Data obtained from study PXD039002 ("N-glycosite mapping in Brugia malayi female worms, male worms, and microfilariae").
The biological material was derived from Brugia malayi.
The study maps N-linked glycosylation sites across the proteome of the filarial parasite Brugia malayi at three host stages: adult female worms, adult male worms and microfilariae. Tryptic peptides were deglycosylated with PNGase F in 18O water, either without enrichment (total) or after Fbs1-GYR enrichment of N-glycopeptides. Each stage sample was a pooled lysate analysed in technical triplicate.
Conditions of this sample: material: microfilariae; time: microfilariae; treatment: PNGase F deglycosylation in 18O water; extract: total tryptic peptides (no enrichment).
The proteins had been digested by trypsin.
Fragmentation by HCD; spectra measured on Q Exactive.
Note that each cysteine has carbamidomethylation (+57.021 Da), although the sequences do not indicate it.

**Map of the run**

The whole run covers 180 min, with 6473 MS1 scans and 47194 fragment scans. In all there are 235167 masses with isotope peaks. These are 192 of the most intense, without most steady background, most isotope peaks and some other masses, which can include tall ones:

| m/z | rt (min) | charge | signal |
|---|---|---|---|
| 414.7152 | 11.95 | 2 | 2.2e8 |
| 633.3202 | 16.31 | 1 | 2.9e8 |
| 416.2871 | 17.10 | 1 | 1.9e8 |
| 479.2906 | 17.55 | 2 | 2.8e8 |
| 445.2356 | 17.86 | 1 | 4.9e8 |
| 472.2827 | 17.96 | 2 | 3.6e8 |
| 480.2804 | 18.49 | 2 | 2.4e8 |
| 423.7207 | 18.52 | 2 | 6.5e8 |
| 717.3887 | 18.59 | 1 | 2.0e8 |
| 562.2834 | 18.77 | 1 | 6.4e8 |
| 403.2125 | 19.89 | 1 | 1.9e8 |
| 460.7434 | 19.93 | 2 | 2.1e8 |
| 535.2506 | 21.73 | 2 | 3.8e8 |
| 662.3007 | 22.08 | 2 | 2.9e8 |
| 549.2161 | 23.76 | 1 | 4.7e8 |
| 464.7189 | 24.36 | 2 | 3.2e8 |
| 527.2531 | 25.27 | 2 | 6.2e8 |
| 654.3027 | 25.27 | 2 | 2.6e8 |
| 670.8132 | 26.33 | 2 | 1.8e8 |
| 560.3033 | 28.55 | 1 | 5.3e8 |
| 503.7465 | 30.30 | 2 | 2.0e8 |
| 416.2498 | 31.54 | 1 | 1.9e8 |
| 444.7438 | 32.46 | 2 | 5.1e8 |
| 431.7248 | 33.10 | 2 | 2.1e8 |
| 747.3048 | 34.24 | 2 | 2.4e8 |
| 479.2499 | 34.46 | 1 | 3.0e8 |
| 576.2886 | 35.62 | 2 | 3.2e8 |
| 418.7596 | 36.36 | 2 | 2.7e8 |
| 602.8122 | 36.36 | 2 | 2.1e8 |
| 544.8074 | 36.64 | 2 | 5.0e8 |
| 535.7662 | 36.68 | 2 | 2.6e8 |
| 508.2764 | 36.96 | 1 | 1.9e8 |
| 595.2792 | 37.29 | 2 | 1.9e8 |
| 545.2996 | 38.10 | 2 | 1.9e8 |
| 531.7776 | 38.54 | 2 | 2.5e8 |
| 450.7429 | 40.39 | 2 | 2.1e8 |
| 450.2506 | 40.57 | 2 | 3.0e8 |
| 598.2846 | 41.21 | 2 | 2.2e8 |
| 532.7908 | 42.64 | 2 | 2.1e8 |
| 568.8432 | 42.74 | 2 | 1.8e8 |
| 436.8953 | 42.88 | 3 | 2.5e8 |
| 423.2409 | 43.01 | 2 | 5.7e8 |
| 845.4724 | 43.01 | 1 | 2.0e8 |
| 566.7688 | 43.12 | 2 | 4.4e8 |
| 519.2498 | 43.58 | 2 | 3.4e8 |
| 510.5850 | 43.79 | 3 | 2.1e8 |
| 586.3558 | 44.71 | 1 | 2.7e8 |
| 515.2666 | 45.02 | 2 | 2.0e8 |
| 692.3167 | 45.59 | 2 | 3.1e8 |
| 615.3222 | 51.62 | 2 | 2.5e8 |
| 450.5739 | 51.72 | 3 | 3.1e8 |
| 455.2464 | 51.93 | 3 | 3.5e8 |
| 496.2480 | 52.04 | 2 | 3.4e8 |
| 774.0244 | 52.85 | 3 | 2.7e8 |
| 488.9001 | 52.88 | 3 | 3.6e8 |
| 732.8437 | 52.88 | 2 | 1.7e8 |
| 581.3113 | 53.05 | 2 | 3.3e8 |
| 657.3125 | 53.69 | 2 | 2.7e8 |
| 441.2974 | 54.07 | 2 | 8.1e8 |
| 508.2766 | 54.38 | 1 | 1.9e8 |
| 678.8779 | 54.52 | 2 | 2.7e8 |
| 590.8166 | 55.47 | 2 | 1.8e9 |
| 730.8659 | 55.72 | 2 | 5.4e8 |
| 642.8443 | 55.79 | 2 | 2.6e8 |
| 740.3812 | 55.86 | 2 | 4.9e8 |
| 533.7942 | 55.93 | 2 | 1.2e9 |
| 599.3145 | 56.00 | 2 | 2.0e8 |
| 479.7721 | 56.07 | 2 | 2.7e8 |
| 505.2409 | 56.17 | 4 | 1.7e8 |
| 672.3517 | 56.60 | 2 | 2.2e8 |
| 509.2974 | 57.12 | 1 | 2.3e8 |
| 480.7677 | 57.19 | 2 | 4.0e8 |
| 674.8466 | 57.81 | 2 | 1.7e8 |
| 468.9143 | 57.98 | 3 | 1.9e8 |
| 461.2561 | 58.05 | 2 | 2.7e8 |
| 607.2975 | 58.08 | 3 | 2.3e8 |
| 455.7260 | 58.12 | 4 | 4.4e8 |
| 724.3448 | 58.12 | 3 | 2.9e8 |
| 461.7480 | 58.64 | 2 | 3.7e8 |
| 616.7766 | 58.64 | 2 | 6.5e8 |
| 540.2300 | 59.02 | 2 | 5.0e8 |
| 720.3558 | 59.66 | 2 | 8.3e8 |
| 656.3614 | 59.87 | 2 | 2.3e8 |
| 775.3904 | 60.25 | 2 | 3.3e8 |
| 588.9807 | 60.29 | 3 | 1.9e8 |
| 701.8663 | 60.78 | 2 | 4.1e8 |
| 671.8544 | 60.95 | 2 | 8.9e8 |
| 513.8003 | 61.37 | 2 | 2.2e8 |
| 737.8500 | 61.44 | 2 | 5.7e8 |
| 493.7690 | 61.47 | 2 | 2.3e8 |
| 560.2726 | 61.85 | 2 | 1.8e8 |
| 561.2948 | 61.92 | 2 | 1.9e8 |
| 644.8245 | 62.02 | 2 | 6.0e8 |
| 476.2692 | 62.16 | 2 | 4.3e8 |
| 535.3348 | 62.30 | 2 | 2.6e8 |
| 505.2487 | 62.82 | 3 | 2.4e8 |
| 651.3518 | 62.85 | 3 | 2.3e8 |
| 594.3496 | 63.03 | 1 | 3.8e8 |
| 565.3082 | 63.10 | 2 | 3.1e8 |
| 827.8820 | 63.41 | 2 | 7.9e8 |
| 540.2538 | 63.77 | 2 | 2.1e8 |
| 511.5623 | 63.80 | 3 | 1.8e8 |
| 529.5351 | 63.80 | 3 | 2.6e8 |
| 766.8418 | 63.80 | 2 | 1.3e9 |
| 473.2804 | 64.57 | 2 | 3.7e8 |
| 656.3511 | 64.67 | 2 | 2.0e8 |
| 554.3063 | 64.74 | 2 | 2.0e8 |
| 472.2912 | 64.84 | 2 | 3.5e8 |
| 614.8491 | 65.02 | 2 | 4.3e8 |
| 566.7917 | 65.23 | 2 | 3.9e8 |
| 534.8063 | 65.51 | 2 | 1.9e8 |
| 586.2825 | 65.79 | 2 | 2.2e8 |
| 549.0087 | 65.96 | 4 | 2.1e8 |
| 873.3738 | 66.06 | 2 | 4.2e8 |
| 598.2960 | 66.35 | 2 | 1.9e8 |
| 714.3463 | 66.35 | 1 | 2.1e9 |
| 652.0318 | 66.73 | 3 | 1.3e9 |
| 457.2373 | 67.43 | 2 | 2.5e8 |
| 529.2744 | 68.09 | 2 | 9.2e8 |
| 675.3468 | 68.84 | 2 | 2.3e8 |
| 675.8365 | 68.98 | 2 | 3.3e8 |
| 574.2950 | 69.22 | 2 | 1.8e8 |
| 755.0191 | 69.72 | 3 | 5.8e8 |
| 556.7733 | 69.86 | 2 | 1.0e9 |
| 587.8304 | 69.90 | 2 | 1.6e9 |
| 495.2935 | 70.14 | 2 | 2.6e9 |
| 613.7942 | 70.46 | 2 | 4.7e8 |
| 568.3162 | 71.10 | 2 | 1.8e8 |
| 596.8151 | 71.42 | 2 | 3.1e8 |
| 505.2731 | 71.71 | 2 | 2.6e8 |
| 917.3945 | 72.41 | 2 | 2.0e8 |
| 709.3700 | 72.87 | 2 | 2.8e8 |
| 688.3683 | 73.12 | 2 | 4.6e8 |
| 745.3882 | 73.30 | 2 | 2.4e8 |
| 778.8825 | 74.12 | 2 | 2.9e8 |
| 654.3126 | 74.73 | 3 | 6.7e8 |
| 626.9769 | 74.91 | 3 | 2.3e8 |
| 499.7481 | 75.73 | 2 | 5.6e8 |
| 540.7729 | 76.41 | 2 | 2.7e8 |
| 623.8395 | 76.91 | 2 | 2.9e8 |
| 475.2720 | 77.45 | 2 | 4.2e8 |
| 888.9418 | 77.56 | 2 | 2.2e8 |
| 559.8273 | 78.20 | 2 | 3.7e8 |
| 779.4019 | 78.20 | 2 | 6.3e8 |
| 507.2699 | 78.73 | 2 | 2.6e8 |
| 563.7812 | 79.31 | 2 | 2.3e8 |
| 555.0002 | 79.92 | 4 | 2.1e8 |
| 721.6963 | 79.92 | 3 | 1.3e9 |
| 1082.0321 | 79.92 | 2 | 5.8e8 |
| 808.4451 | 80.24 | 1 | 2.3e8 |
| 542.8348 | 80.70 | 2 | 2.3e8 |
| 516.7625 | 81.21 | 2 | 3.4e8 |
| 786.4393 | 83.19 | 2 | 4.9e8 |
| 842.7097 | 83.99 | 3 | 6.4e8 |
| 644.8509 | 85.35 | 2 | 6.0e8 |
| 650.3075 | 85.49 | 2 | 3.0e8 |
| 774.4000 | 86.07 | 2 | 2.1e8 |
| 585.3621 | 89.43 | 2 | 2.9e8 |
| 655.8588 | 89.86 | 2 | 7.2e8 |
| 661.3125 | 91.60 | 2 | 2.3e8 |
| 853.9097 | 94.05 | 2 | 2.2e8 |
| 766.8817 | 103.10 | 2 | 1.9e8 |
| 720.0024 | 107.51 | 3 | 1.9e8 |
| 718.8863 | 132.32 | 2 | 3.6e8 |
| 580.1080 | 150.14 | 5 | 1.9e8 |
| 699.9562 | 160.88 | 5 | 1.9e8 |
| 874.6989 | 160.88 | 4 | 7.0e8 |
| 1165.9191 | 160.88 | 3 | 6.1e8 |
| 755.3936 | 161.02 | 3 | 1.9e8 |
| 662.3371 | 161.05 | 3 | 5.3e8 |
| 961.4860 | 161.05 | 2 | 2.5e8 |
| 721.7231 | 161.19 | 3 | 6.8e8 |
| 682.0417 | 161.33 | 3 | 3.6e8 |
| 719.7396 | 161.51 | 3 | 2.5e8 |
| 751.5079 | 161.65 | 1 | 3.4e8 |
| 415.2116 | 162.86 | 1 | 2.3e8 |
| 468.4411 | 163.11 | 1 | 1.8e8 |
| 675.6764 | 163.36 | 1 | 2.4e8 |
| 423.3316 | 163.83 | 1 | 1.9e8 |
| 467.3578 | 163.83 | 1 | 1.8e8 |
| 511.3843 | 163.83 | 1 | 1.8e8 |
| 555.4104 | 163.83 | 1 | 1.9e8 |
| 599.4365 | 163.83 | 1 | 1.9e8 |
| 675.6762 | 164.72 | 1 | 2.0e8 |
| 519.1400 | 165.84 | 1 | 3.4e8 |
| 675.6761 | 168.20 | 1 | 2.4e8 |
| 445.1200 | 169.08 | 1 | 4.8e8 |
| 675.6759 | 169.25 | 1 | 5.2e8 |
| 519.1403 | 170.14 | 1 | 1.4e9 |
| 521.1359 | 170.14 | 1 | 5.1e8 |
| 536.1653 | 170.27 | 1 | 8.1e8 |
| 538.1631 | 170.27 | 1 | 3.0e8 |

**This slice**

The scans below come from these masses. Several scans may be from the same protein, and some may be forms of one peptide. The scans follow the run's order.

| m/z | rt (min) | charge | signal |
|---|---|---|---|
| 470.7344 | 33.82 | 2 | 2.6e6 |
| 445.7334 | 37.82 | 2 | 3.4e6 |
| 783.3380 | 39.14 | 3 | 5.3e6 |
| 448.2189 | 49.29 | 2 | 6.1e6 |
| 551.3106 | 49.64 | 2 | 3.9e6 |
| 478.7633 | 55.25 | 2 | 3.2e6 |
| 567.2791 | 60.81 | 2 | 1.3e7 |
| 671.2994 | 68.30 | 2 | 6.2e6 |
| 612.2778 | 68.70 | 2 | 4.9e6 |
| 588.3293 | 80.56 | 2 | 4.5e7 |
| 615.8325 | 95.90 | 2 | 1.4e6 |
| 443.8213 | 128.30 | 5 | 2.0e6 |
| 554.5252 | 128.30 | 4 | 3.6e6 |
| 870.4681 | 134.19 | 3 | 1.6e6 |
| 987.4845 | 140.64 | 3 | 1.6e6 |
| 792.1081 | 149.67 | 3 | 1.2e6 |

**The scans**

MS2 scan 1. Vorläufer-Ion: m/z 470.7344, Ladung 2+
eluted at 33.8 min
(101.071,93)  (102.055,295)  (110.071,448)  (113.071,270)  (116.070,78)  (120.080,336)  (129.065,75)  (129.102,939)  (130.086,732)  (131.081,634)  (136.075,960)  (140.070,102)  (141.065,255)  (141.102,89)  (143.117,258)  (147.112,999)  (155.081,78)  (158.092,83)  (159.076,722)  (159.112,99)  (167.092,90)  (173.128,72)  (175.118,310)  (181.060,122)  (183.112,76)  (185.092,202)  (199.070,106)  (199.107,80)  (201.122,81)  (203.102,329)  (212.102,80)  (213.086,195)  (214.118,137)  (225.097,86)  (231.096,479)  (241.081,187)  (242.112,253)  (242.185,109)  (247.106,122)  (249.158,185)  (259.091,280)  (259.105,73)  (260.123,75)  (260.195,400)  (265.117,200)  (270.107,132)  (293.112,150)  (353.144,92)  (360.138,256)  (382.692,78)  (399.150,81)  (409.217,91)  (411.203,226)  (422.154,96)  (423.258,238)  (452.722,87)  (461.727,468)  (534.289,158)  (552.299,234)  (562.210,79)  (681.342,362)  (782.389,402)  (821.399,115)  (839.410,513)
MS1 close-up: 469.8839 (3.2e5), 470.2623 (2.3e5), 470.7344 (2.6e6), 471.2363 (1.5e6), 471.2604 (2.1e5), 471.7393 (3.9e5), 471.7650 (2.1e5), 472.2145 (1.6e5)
Leading candidate: TGTEEYLK
Conf.: very strong
Peak assignments: y1 = 147.11 | y2 = 260.20 | y3 = 423.26 | y4 = 552.30 | y5 = 681.34 | y6 = 782.39 | y7 = 839.41 | b2 = 159.08 | b3 = 260.12 | y1-H2O = 129.10 | y1-NH3 = 130.09 | y2-H2O = 242.19 | y4-H2O = 534.29 | y6-H2O 2+ = 382.69 | y7-H2O = 821.40 | y7-H2O 2+ = 411.20 | b2-H2O = 141.07 | b3-H2O = 242.11 | a2 = 131.08 | precursor-H2O 2+ = 461.73 | internal TE-CO = 203.10 | internal TE-H2O = 213.09 | internal TE = 231.10 | internal EE-H2O = 241.08 | internal EE = 259.09 | internal EY-CO = 265.12 | internal EY = 293.11 | internal TEE = 360.14 | internal EEY = 422.15 | immonium E = 102.06 | immonium Y = 136.08

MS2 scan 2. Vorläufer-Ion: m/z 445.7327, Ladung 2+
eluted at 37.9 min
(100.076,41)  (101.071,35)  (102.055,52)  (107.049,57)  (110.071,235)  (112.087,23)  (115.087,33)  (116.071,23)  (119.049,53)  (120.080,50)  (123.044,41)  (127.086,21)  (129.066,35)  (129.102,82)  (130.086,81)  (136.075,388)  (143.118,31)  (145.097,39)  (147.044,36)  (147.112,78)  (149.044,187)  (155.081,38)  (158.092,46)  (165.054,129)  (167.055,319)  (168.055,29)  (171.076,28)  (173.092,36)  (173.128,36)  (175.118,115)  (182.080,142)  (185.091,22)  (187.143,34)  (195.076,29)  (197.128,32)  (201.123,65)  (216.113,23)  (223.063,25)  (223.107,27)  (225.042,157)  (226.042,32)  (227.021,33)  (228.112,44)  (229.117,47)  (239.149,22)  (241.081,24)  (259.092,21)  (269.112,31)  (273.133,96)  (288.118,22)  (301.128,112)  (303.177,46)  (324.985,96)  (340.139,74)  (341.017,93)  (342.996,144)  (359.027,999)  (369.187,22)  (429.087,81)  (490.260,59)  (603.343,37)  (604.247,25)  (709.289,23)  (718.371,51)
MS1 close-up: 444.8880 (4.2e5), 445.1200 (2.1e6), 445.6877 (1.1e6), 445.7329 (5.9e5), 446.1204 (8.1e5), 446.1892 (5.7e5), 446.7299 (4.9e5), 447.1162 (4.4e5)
Leading candidate: ATDISLDR
Conf.: strong
Peak assignments: y1 = 175.12 | y4 = 490.26 | y5 = 603.34 | y6 = 718.37 | b2 = 173.09 | b3 = 288.12 | y1-NH3 = 158.09 | b2-H2O = 155.08 | a2 = 145.10 | immonium R-NH3 = 112.09

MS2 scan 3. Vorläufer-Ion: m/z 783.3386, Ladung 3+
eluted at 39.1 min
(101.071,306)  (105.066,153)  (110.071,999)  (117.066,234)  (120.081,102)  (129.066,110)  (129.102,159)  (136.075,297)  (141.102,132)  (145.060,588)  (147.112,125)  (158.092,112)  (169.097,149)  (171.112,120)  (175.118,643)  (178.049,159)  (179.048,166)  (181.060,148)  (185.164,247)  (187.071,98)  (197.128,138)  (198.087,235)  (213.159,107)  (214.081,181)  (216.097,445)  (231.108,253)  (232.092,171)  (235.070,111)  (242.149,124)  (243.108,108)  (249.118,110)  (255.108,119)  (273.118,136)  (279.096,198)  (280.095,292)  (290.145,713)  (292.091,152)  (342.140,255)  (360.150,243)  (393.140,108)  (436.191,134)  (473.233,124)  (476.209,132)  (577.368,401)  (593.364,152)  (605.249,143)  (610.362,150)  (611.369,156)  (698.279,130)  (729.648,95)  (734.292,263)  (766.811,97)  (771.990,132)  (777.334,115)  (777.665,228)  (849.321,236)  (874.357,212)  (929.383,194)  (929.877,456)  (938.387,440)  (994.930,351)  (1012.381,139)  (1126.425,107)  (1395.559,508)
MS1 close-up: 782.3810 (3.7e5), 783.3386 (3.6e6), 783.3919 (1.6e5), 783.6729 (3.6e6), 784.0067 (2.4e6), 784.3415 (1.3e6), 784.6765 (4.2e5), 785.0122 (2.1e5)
Leading candidate: SGSQIQNTHPATNYDEEADDR
Conf.: very strong
Peak assignments: y1 = 175.12 | y2 = 290.15 | y4 = 476.21 | y5 = 605.25 | y6 = 734.29 | y7 = 849.32 | y8 = 1012.38 | y9 = 1126.43 | y12 = 1395.56 | y12 2+ = 698.28 | y13 2+ = 766.81 | y15 2+ = 874.36 | y16 2+ = 938.39 | y17 2+ = 994.93 | b2 = 145.06 | b3 = 232.09 | b4 = 360.15 | b5 = 473.23 | y1-NH3 = 158.09 | y2-NH3 = 273.12 | y16-H2O 2+ = 929.38 | y16-NH3 2+ = 929.88 | b3-H2O = 214.08 | b4-H2O = 342.14 | a2 = 117.07 | precursor-H2O 3+ = 777.33 | precursor-NH3 3+ = 777.67 | internal PA-CO = 141.10 | internal PA = 169.10 | internal AD = 187.07 | internal SQ-H2O = 198.09 | internal SQ = 216.10 | internal QI = 242.15 | internal QN = 243.11 | internal YD = 279.10 | internal NYD = 393.14 | immonium Q = 101.07 | immonium H = 110.07 | immonium Y = 136.08

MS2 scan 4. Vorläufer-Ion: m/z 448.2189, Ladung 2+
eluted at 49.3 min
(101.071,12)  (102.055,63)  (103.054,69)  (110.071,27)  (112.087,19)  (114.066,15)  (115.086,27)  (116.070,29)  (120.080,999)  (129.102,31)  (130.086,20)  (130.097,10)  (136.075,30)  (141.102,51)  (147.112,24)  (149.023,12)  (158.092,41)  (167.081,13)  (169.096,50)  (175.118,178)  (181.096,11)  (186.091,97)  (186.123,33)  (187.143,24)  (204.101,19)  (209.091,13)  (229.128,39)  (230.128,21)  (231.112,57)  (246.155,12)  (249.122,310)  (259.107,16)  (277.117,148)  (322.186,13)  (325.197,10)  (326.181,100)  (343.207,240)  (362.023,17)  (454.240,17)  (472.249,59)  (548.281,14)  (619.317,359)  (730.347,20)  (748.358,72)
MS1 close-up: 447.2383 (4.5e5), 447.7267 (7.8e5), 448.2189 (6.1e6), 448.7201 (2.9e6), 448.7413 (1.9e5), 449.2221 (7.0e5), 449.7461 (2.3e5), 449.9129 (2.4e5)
Leading candidate: FEFEPAR
Conf.: very strong
Peak assignments: y1 = 175.12 | y2 = 246.16 | y3 = 343.21 | y4 = 472.25 | y5 = 619.32 | y6 = 748.36 | b2 = 277.12 | y1-NH3 = 158.09 | y2-NH3 = 229.13 | y3-H2O = 325.20 | y3-NH3 = 326.18 | y4-H2O = 454.24 | y6-H2O = 730.35 | b2-H2O = 259.11 | a2 = 249.12 | internal PA-CO = 141.10 | internal PA = 169.10 | immonium E = 102.06 | immonium R-NH3 = 112.09 | immonium F = 120.08

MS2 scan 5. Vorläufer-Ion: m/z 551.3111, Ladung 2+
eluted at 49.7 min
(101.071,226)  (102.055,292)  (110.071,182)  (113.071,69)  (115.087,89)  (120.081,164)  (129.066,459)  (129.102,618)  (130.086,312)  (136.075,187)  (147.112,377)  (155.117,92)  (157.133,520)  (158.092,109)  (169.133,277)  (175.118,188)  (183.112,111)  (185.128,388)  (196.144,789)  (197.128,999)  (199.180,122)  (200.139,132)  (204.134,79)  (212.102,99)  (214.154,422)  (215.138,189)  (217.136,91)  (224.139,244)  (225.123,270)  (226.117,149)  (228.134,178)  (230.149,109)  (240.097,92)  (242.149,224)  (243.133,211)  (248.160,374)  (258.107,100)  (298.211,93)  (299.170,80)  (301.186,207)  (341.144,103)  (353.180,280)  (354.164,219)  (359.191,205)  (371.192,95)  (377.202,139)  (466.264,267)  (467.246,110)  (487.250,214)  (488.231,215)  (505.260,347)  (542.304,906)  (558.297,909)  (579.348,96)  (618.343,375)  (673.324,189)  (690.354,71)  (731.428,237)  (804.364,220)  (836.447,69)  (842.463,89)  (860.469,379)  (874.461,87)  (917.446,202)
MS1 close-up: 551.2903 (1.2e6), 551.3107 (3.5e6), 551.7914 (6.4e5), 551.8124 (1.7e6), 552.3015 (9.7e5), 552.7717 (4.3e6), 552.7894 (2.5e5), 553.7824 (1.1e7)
Leading candidate: QIELIQETK
Conf.: very strong
Peak assignments: y1 = 147.11 | y2 = 248.16 | y3 = 377.20 | y4 = 505.26 | y5 = 618.34 | y6 = 731.43 | y7 = 860.47 | b2 = 242.15 | b3 = 371.19 | y1-H2O = 129.10 | y1-NH3 = 130.09 | y2-H2O = 230.15 | y3-H2O = 359.19 | y4-H2O = 487.25 | y4-NH3 = 488.23 | y7-H2O = 842.46 | b2-H2O = 224.14 | b2-NH3 = 225.12 | b3-H2O = 353.18 | b3-NH3 = 354.16 | b4-H2O = 466.26 | b4-NH3 = 467.25 | b5-H2O = 579.35 | b7-H2O = 836.45 | a1 = 101.07 | a2 = 214.15 | precursor-H2O 2+ = 542.30 | internal IE-CO = 215.14 | internal QE-H2O = 240.10 | internal IE = 243.13 | internal QE = 258.11 | immonium E = 102.06

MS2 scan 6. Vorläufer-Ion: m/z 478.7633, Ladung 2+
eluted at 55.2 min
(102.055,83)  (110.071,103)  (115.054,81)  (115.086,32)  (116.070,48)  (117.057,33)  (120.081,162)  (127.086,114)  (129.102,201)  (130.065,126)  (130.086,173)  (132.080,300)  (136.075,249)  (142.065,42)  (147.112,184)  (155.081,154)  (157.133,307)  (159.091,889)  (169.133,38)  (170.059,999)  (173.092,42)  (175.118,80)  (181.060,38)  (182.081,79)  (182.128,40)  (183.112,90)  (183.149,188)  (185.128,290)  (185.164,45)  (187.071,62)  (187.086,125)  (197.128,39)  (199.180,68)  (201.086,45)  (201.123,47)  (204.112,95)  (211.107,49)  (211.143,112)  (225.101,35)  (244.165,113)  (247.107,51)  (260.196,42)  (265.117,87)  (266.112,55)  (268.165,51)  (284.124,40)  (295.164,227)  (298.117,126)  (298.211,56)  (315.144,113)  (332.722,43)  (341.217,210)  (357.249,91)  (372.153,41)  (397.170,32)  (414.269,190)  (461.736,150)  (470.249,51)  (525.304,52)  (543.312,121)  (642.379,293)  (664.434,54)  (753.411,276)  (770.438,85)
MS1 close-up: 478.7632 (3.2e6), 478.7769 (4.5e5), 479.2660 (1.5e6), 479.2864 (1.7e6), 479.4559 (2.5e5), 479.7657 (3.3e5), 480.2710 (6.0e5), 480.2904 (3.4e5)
Leading candidate: WQVEGPLK
Conf.: very strong
Peak assignments: y1 = 147.11 | y2 = 260.20 | y3 = 357.25 | y4 = 414.27 | y5 = 543.31 | y6 = 642.38 | y7 = 770.44 | b2 = 315.14 | y1-H2O = 129.10 | y1-NH3 = 130.09 | y5-H2O = 525.30 | y7-NH3 = 753.41 | b2-NH3 = 298.12 | precursor-NH3 2+ = 470.25 | internal EGP-H2O = 266.11 | internal GPL = 268.17 | internal EGP = 284.12 | immonium E = 102.06 | immonium W = 159.09

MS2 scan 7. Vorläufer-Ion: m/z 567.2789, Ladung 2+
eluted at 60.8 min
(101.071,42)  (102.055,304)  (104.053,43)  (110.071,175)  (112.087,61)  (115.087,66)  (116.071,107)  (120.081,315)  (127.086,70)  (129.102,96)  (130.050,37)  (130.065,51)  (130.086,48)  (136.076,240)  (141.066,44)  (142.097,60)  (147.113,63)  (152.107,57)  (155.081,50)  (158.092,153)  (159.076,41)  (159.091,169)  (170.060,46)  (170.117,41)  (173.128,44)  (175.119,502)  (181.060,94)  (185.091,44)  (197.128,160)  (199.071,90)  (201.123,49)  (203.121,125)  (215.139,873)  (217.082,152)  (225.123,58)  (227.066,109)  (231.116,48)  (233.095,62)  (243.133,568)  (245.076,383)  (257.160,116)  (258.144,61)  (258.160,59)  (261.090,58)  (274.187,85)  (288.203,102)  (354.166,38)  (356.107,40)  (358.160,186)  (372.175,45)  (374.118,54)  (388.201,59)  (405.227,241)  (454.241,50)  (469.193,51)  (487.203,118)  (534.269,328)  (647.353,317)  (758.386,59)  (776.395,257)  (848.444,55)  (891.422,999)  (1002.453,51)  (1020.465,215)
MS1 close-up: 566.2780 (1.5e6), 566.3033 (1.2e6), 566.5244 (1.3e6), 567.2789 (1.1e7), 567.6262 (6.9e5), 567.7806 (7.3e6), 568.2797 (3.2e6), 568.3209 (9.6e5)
Leading candidate: LEDELEMVR
Conf.: very strong
Peak assignments: y1 = 175.12 | y2 = 274.19 | y3 = 405.23 | y4 = 534.27 | y5 = 647.35 | y6 = 776.40 | y7 = 891.42 | y8 = 1020.47 | b2 = 243.13 | b3 = 358.16 | b4 = 487.20 | y1-NH3 = 158.09 | y2-NH3 = 257.16 | y3-NH3 = 388.20 | y6-H2O = 758.39 | y8-H2O = 1002.45 | b2-H2O = 225.12 | b4-H2O = 469.19 | a2 = 215.14 | internal MV-CO = 203.12 | internal ED-CO = 217.08 | internal ED-H2O = 227.07 | internal MV = 231.12 | internal EM-CO = 233.10 | internal ED = 245.08 | internal EM = 261.09 | internal ELE-H2O = 354.17 | internal EDE-H2O = 356.11 | internal ELE = 372.18 | internal EDE = 374.12 | immonium E = 102.06 | immonium M = 104.05 | immonium R-NH3 = 112.09

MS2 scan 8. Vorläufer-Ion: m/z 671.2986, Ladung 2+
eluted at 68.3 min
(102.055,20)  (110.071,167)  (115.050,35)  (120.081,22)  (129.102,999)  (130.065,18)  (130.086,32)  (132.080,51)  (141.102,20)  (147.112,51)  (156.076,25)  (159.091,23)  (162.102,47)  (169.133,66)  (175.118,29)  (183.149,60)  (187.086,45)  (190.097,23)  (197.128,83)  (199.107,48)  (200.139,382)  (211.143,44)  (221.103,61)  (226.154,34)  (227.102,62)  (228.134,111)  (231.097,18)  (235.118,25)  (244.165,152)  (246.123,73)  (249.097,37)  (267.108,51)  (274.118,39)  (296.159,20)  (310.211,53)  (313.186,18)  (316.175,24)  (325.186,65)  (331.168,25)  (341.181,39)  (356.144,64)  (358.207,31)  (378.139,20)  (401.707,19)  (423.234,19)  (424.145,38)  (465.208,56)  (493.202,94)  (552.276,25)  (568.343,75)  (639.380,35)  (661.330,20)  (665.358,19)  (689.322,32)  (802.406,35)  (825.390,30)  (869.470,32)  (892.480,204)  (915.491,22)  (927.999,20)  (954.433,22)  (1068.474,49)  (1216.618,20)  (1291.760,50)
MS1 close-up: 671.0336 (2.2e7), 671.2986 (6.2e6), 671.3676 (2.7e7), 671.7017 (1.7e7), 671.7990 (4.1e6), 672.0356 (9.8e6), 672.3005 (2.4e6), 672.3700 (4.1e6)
Leading candidate: SWNECIETFR
Conf.: strong
Peak assignments: y1 = 175.12 | y3 = 423.23 | y4 = 552.28 | y5 = 665.36 | y6 = 825.39 | y7 = 954.43 | y8 = 1068.47 | b2 = 274.12 | a2 = 246.12 | immonium E = 102.06 | immonium F = 120.08 | immonium W = 159.09

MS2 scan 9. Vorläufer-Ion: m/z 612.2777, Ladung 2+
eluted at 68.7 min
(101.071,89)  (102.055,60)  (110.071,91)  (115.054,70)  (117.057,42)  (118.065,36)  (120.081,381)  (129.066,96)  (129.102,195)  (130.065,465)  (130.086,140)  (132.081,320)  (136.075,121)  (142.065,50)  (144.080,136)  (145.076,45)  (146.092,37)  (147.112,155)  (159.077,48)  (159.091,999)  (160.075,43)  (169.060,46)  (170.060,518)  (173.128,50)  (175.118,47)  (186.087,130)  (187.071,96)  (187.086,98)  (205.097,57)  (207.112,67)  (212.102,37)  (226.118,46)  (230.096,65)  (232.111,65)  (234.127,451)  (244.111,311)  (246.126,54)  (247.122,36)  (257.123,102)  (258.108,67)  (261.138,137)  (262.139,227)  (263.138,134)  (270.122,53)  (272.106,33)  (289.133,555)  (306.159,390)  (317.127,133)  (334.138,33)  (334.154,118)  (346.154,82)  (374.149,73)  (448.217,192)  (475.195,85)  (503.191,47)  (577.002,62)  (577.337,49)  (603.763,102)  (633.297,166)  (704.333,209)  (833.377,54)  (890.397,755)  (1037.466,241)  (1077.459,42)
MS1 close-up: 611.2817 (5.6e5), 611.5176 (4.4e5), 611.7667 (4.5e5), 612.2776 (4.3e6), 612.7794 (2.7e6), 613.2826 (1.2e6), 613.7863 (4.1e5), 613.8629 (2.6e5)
Leading candidate: WFGEAGQWDK
Conf.: very strong
Peak assignments: y1 = 147.11 | y2 = 262.14 | y3 = 448.22 | y5 = 633.30 | y6 = 704.33 | y7 = 833.38 | y8 = 890.40 | y9 = 1037.47 | b2 = 334.15 | y1-H2O = 129.10 | y1-NH3 = 130.09 | a2 = 306.16 | precursor-NH3 2+ = 603.76 | internal AG = 129.07 | internal GE-CO = 159.08 | internal GE-H2O = 169.06 | internal GQ = 186.09 | internal GE = 187.07 | internal FG = 205.10 | internal AGQ = 257.12 | internal GEA = 258.11 | internal FGE = 334.14 | immonium Q = 101.07 | immonium E = 102.06 | immonium F = 120.08 | immonium W = 159.09

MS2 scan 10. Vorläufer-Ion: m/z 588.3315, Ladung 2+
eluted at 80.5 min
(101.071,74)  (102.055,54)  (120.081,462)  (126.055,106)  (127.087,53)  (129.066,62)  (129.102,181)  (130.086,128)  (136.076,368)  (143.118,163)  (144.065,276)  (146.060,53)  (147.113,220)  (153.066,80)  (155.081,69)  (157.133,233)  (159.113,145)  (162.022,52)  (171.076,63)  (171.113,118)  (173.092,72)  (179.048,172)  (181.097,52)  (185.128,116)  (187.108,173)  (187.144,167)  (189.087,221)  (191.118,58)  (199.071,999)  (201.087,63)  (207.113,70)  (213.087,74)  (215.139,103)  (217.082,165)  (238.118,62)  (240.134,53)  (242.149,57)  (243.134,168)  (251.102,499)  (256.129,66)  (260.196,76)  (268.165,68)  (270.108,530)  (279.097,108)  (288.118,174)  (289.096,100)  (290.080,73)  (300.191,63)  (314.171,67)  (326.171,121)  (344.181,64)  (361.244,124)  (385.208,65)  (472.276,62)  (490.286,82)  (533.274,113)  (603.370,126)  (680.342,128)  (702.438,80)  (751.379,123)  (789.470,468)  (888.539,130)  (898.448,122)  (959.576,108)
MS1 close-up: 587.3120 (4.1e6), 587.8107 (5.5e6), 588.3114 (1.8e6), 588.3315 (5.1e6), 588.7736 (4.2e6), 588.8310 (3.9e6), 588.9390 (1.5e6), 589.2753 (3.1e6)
Leading candidate: DTAVSVLETLK
Conf.: very strong
Peak assignments: y1 = 147.11 | y2 = 260.20 | y3 = 361.24 | y4 = 490.29 | y5 = 603.37 | y6 = 702.44 | y7 = 789.47 | y8 = 888.54 | y9 = 959.58 | b2 = 217.08 | b3 = 288.12 | y1-H2O = 129.10 | y1-NH3 = 130.09 | y4-H2O = 472.28 | b2-H2O = 199.07 | b3-H2O = 270.11 | b9-H2O = 898.45 | a2 = 189.09 | internal SVL = 300.19 | internal LET-H2O = 326.17 | internal LET = 344.18 | immonium E = 102.06

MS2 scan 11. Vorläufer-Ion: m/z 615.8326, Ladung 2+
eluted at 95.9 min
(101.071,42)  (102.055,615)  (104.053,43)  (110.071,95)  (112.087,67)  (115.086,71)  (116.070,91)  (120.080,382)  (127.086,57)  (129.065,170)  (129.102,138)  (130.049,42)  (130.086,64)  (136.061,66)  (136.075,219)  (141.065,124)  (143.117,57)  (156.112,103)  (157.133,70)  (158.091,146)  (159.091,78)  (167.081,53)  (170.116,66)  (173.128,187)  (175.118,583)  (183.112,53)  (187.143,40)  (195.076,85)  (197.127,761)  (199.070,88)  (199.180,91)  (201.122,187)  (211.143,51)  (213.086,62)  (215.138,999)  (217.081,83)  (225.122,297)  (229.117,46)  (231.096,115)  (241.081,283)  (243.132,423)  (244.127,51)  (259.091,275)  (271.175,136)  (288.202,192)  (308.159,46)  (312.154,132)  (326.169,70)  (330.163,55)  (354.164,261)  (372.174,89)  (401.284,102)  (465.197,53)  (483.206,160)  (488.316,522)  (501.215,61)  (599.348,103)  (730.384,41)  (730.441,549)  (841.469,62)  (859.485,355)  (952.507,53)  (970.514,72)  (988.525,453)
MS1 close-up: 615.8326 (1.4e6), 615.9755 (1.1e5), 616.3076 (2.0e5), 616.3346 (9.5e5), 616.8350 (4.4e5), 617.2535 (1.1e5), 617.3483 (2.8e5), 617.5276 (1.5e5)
Leading candidate: ELEELESLLR
Conf.: very strong
Peak assignments: y1 = 175.12 | y2 = 288.20 | y3 = 401.28 | y4 = 488.32 | y6 = 730.44 | y7 = 859.49 | y8 = 988.53 | b2 = 243.13 | b3 = 372.17 | b4 = 501.22 | y1-NH3 = 158.09 | y2-NH3 = 271.18 | y5-H2O = 599.35 | y7-H2O = 841.47 | y8-H2O = 970.51 | b2-H2O = 225.12 | b3-H2O = 354.16 | b4-H2O = 483.21 | a1 = 102.06 | a2 = 215.14 | internal SL-CO = 173.13 | internal SL-H2O = 183.11 | internal ES-H2O = 199.07 | internal SL = 201.12 | internal ES = 217.08 | internal EE-CO = 231.10 | internal EE-H2O = 241.08 | internal EE = 259.09 | internal LES-H2O = 312.15 | internal LES = 330.16 | immonium R-NH3 = 112.09

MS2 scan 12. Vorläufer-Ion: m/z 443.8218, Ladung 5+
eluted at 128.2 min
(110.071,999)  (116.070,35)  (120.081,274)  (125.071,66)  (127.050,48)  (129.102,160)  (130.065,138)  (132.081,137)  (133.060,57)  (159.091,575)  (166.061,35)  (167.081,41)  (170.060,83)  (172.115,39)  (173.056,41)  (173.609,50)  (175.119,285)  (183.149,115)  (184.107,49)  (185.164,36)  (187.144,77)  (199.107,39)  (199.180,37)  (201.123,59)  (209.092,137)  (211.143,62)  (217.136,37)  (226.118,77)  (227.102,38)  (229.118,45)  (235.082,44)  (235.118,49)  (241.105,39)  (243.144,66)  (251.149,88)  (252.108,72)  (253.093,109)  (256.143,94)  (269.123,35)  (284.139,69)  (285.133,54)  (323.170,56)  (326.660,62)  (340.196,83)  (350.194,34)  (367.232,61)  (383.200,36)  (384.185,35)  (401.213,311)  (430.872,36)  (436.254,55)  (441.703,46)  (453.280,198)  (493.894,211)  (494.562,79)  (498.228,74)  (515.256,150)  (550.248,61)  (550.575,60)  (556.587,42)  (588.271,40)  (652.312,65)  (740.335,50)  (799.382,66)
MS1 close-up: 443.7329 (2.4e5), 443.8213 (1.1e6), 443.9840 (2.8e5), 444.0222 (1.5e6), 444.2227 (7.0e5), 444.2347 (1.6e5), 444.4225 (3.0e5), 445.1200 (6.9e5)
Leading candidate: NKPLPWGDGNHSLFHNPER
Conf.: very strong
Peak assignments: y1 = 175.12 | y3 = 401.21 | y4 = 515.26 | y5 = 652.31 | y5 2+ = 326.66 | y6 = 799.38 | y13 2+ = 740.34 | y13 3+ = 493.89 | y15 3+ = 588.27 | b2 = 243.14 | b3 = 340.20 | b4 = 453.28 | y3-H2O = 383.20 | y3-NH3 = 384.19 | y4-NH3 = 498.23 | b2-NH3 = 226.12 | b3-NH3 = 323.17 | b4-NH3 = 436.25 | internal GD = 173.06 | internal PL-CO = 183.15 | internal PE-CO = 199.11 | internal SL = 201.12 | internal PE-H2O = 209.09 | internal PL = 211.14 | internal PE = 227.10 | internal NH = 252.11 | internal PW-CO = 256.14 | internal PW = 284.14 | internal FH = 285.13 | immonium H = 110.07 | immonium F = 120.08 | immonium W = 159.09

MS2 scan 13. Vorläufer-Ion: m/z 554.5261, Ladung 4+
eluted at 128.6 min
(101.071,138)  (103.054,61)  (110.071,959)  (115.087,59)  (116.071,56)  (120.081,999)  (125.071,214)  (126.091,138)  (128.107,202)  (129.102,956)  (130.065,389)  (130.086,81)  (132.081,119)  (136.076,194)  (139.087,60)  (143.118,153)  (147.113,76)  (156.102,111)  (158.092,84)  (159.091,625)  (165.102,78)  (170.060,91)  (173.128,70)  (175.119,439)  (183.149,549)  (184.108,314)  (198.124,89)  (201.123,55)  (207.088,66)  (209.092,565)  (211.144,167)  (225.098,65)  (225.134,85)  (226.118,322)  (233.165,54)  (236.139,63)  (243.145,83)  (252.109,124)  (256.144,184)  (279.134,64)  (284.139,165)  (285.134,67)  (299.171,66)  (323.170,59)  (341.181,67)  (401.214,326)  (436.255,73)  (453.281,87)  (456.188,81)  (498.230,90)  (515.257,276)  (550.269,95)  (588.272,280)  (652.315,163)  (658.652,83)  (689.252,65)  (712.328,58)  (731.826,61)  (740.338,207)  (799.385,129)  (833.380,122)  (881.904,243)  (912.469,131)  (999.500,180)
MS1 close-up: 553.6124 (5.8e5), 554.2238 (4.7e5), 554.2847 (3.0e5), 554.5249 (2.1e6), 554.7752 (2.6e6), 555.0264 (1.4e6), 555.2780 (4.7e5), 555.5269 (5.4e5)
The same neutral mass as scan 12, at another charge and at about the same time. Shared peaks include that scan's b4, y1, y3, y4, y5, y6, y13 2+ and y15 3+.
Leading candidate: NKPLPWGDGNHSLFHNPER
Conf.: very strong
Peak assignments: y1 = 175.12 | y3 = 401.21 | y4 = 515.26 | y5 = 652.32 | y6 = 799.39 | y7 = 912.47 | y8 = 999.50 | y13 2+ = 740.34 | y14 2+ = 833.38 | y15 2+ = 881.90 | y15 3+ = 588.27 | b2 = 243.15 | b4 = 453.28 | y1-NH3 = 158.09 | y4-NH3 = 498.23 | y13-NH3 2+ = 731.83 | b2-H2O = 225.13 | b2-NH3 = 226.12 | b3-NH3 = 323.17 | b4-NH3 = 436.26 | precursor-NH3 4+ = 550.27 | internal SL-CO = 173.13 | internal PL-CO = 183.15 | internal SL = 201.12 | internal HS-H2O = 207.09 | internal PL = 211.14 | internal HS = 225.10 | internal NH = 252.11 | internal PW-CO = 256.14 | internal PW = 284.14 | internal FH = 285.13 | internal PWGD = 456.19 | immonium H = 110.07 | immonium F = 120.08 | immonium W = 159.09

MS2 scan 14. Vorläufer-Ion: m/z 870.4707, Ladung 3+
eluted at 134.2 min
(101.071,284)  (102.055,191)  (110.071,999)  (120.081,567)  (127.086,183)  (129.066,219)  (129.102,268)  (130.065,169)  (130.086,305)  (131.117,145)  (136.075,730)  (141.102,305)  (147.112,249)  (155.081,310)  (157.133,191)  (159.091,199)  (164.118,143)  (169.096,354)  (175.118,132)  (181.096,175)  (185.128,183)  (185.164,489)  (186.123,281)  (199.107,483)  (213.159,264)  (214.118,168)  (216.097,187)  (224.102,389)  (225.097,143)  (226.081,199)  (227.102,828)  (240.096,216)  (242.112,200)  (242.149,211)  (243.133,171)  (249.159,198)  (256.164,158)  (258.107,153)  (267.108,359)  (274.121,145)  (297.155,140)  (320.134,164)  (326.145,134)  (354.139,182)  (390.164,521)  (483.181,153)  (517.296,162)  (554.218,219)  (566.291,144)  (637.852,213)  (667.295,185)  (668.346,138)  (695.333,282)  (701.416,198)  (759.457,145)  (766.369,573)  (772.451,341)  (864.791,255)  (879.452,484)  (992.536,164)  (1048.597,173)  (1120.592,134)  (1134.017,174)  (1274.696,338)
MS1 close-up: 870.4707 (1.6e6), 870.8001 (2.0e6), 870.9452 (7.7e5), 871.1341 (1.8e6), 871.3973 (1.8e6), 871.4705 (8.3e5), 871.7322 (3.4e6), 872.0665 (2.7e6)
Leading candidate: VISEHEAILQNTPEYIAAIEQIK
Conf.: strong
Peak assignments: y1 = 147.11 | y4 = 517.30 | y6 = 701.42 | y7 = 772.45 | y9 = 1048.60 | y11 = 1274.70 | y11 2+ = 637.85 | b2 = 213.16 | b5 = 566.29 | b6 = 695.33 | b7 = 766.37 | b8 = 879.45 | b9 = 992.54 | b10 = 1120.59 | b12 2+ = 668.35 | y1-H2O = 129.10 | y1-NH3 = 130.09 | a2 = 185.16 | precursor-NH3 3+ = 864.79 | internal IAA = 256.16 | internal SEH = 354.14 | internal PEY = 390.16 | internal SEHE = 483.18 | immonium Q = 101.07 | immonium E = 102.06 | immonium H = 110.07 | immonium Y = 136.08

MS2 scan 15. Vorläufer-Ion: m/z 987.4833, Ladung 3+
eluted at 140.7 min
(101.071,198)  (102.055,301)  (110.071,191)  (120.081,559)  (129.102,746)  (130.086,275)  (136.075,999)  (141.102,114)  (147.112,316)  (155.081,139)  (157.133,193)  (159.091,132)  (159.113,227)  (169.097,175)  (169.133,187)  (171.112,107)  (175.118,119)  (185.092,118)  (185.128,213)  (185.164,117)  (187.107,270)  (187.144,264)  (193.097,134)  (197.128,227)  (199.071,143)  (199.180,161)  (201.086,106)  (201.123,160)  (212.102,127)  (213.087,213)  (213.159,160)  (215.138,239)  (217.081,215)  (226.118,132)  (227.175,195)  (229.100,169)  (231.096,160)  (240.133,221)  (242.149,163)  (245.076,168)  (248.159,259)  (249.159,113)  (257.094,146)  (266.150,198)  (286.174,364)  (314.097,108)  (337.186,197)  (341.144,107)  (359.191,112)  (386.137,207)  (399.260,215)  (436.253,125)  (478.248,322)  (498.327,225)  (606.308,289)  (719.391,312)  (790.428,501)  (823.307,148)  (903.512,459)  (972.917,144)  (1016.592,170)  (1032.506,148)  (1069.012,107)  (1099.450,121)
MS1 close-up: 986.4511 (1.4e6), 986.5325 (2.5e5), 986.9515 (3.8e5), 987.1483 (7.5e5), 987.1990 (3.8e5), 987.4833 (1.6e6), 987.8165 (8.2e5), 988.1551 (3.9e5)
Leading candidate: YKDEDGDYITLADDTDLLLALQTETK picked at isotope +1
Conf.: strong
Peak assignments: y1 = 147.11 | y2 = 248.16 | y4 = 478.25 | y5 = 606.31 | y6 = 719.39 | y7 = 790.43 | y8 = 903.51 | y9 = 1016.59 | b7 = 823.31 | b9 = 1099.45 | y1-H2O = 129.10 | y1-NH3 = 130.09 | y3-H2O = 359.19 | internal TLA = 286.17 | internal ITLA = 399.26 | immonium Q = 101.07 | immonium E = 102.06 | immonium Y = 136.08

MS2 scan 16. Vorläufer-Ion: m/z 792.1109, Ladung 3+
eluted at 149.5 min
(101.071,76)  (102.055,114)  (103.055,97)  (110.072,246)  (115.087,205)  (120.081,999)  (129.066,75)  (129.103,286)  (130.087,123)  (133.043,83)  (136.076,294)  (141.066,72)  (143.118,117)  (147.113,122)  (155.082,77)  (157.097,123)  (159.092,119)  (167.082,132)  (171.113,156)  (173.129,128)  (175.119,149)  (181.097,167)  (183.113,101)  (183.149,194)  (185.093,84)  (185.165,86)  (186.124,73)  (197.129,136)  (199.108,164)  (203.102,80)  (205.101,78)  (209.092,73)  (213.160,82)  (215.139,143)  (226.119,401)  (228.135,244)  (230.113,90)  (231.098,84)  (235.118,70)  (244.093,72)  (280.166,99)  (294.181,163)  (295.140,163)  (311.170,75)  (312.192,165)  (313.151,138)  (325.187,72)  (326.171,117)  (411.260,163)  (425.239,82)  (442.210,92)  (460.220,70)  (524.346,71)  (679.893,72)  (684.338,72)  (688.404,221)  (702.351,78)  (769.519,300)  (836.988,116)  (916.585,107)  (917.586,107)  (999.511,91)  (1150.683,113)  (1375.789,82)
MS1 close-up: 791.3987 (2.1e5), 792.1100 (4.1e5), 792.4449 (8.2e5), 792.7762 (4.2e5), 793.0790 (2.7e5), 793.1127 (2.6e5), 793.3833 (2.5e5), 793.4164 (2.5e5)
Leading candidate: AGVLTMEPSLPQSFFPTIVLVK
Conf.: strong
Peak assignments: y1 = 147.11 | y7 = 769.52 | y8 = 916.59 | y10 = 1150.68 | y12 = 1375.79 | y12 2+ = 688.40 | y15 2+ = 836.99 | b2 = 129.07 | b3 = 228.14 | b7 = 702.35 | b10 = 999.51 | y1-H2O = 129.10 | y1-NH3 = 130.09 | y12-NH3 2+ = 679.89 | b7-H2O = 684.34 | a2 = 101.07 | internal PTI-H2O = 294.18 | internal PQS-H2O = 295.14 | internal PTI = 312.19 | internal PQS = 313.15 | internal PTIV = 411.26 | internal PQSF = 460.22 | internal PTIVL = 524.35 | immonium E = 102.06 | immonium F = 120.08 | y8 13C = 917.59

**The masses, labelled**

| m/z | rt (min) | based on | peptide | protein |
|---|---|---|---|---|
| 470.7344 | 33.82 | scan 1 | TGTEEYLK | bma-tbca-1 |
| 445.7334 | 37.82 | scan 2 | ATDISLDR | Bm4025 (A0A0K0JCV4) |
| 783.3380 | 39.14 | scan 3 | SGSQIQNTHPATNYDEEADDR | Bma-tag-174 |
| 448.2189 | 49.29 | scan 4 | FEFEPAR | bma-elo-5 |
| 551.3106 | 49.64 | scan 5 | QIELIQETK | bma-tbca-1 |
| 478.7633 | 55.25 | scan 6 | WQVEGPLK | bma-pges-2 |
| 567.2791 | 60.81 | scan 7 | LEDELEMVR | Bm6960 (A0A0J9Y8Y0) |
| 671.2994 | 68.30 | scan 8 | SWNECIETFR | bma-pges-2 |
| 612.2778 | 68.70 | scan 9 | WFGEAGQWDK | bma-pges-2 |
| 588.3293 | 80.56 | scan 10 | DTAVSVLETLK | Bm6960 (A0A0J9Y8Y0) |
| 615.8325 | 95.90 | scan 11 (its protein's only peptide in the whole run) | ELEELESLLR | Bm9871 (A0A1I9G292) (rests on one peptide) |
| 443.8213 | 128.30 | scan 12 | NKPLPWGDGNHSLFHNPER | Bma-tag-174 |
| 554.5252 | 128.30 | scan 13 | NKPLPWGDGNHSLFHNPER | Bma-tag-174 |
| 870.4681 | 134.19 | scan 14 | VISEHEAILQNTPEYIAAIEQIK | bma-tbca-1 |
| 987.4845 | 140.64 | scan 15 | YKDEDGDYITLADDTDLLLALQTETK picked at isotope +1 | Bm6960 (A0A0J9Y8Y0) |
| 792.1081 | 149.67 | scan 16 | AGVLTMEPSLPQSFFPTIVLVK | Bm4025 (A0A0K0JCV4) |

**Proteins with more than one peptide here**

- Scans 1, 5 and 14: 3 peptides of Tubulin-specific chaperone A (bma-tbca-1, A0A0H5S4J4). These scans cover residues 61-69 and 89-119 of its 130 residues.
- Scans 2 and 16: 2 peptides of Bm4025 (Bm4025, A0A0K0JCV4). These scans cover residues 193-214 and 242-249 of its 560 residues.
- Scans 3, 12 and 13: 2 peptides of BMA-TAG-174 (Bma-tag-174, A0A0H5SFF6). These scans cover residues 29-49 and 102-120 of its 136 residues.
- Scans 6, 8 and 9: 3 peptides of Prostaglandin E synthase 2 (bma-pges-2, A0A0K0JIJ4). These scans cover residues 54-61 and 233-252 of its 371 residues.
- Scans 7, 10 and 15: 3 peptides of Bm6960 (Bm6960, A0A0J9Y8Y0). These scans cover residues 56-81 and 99-118 of its 519 residues.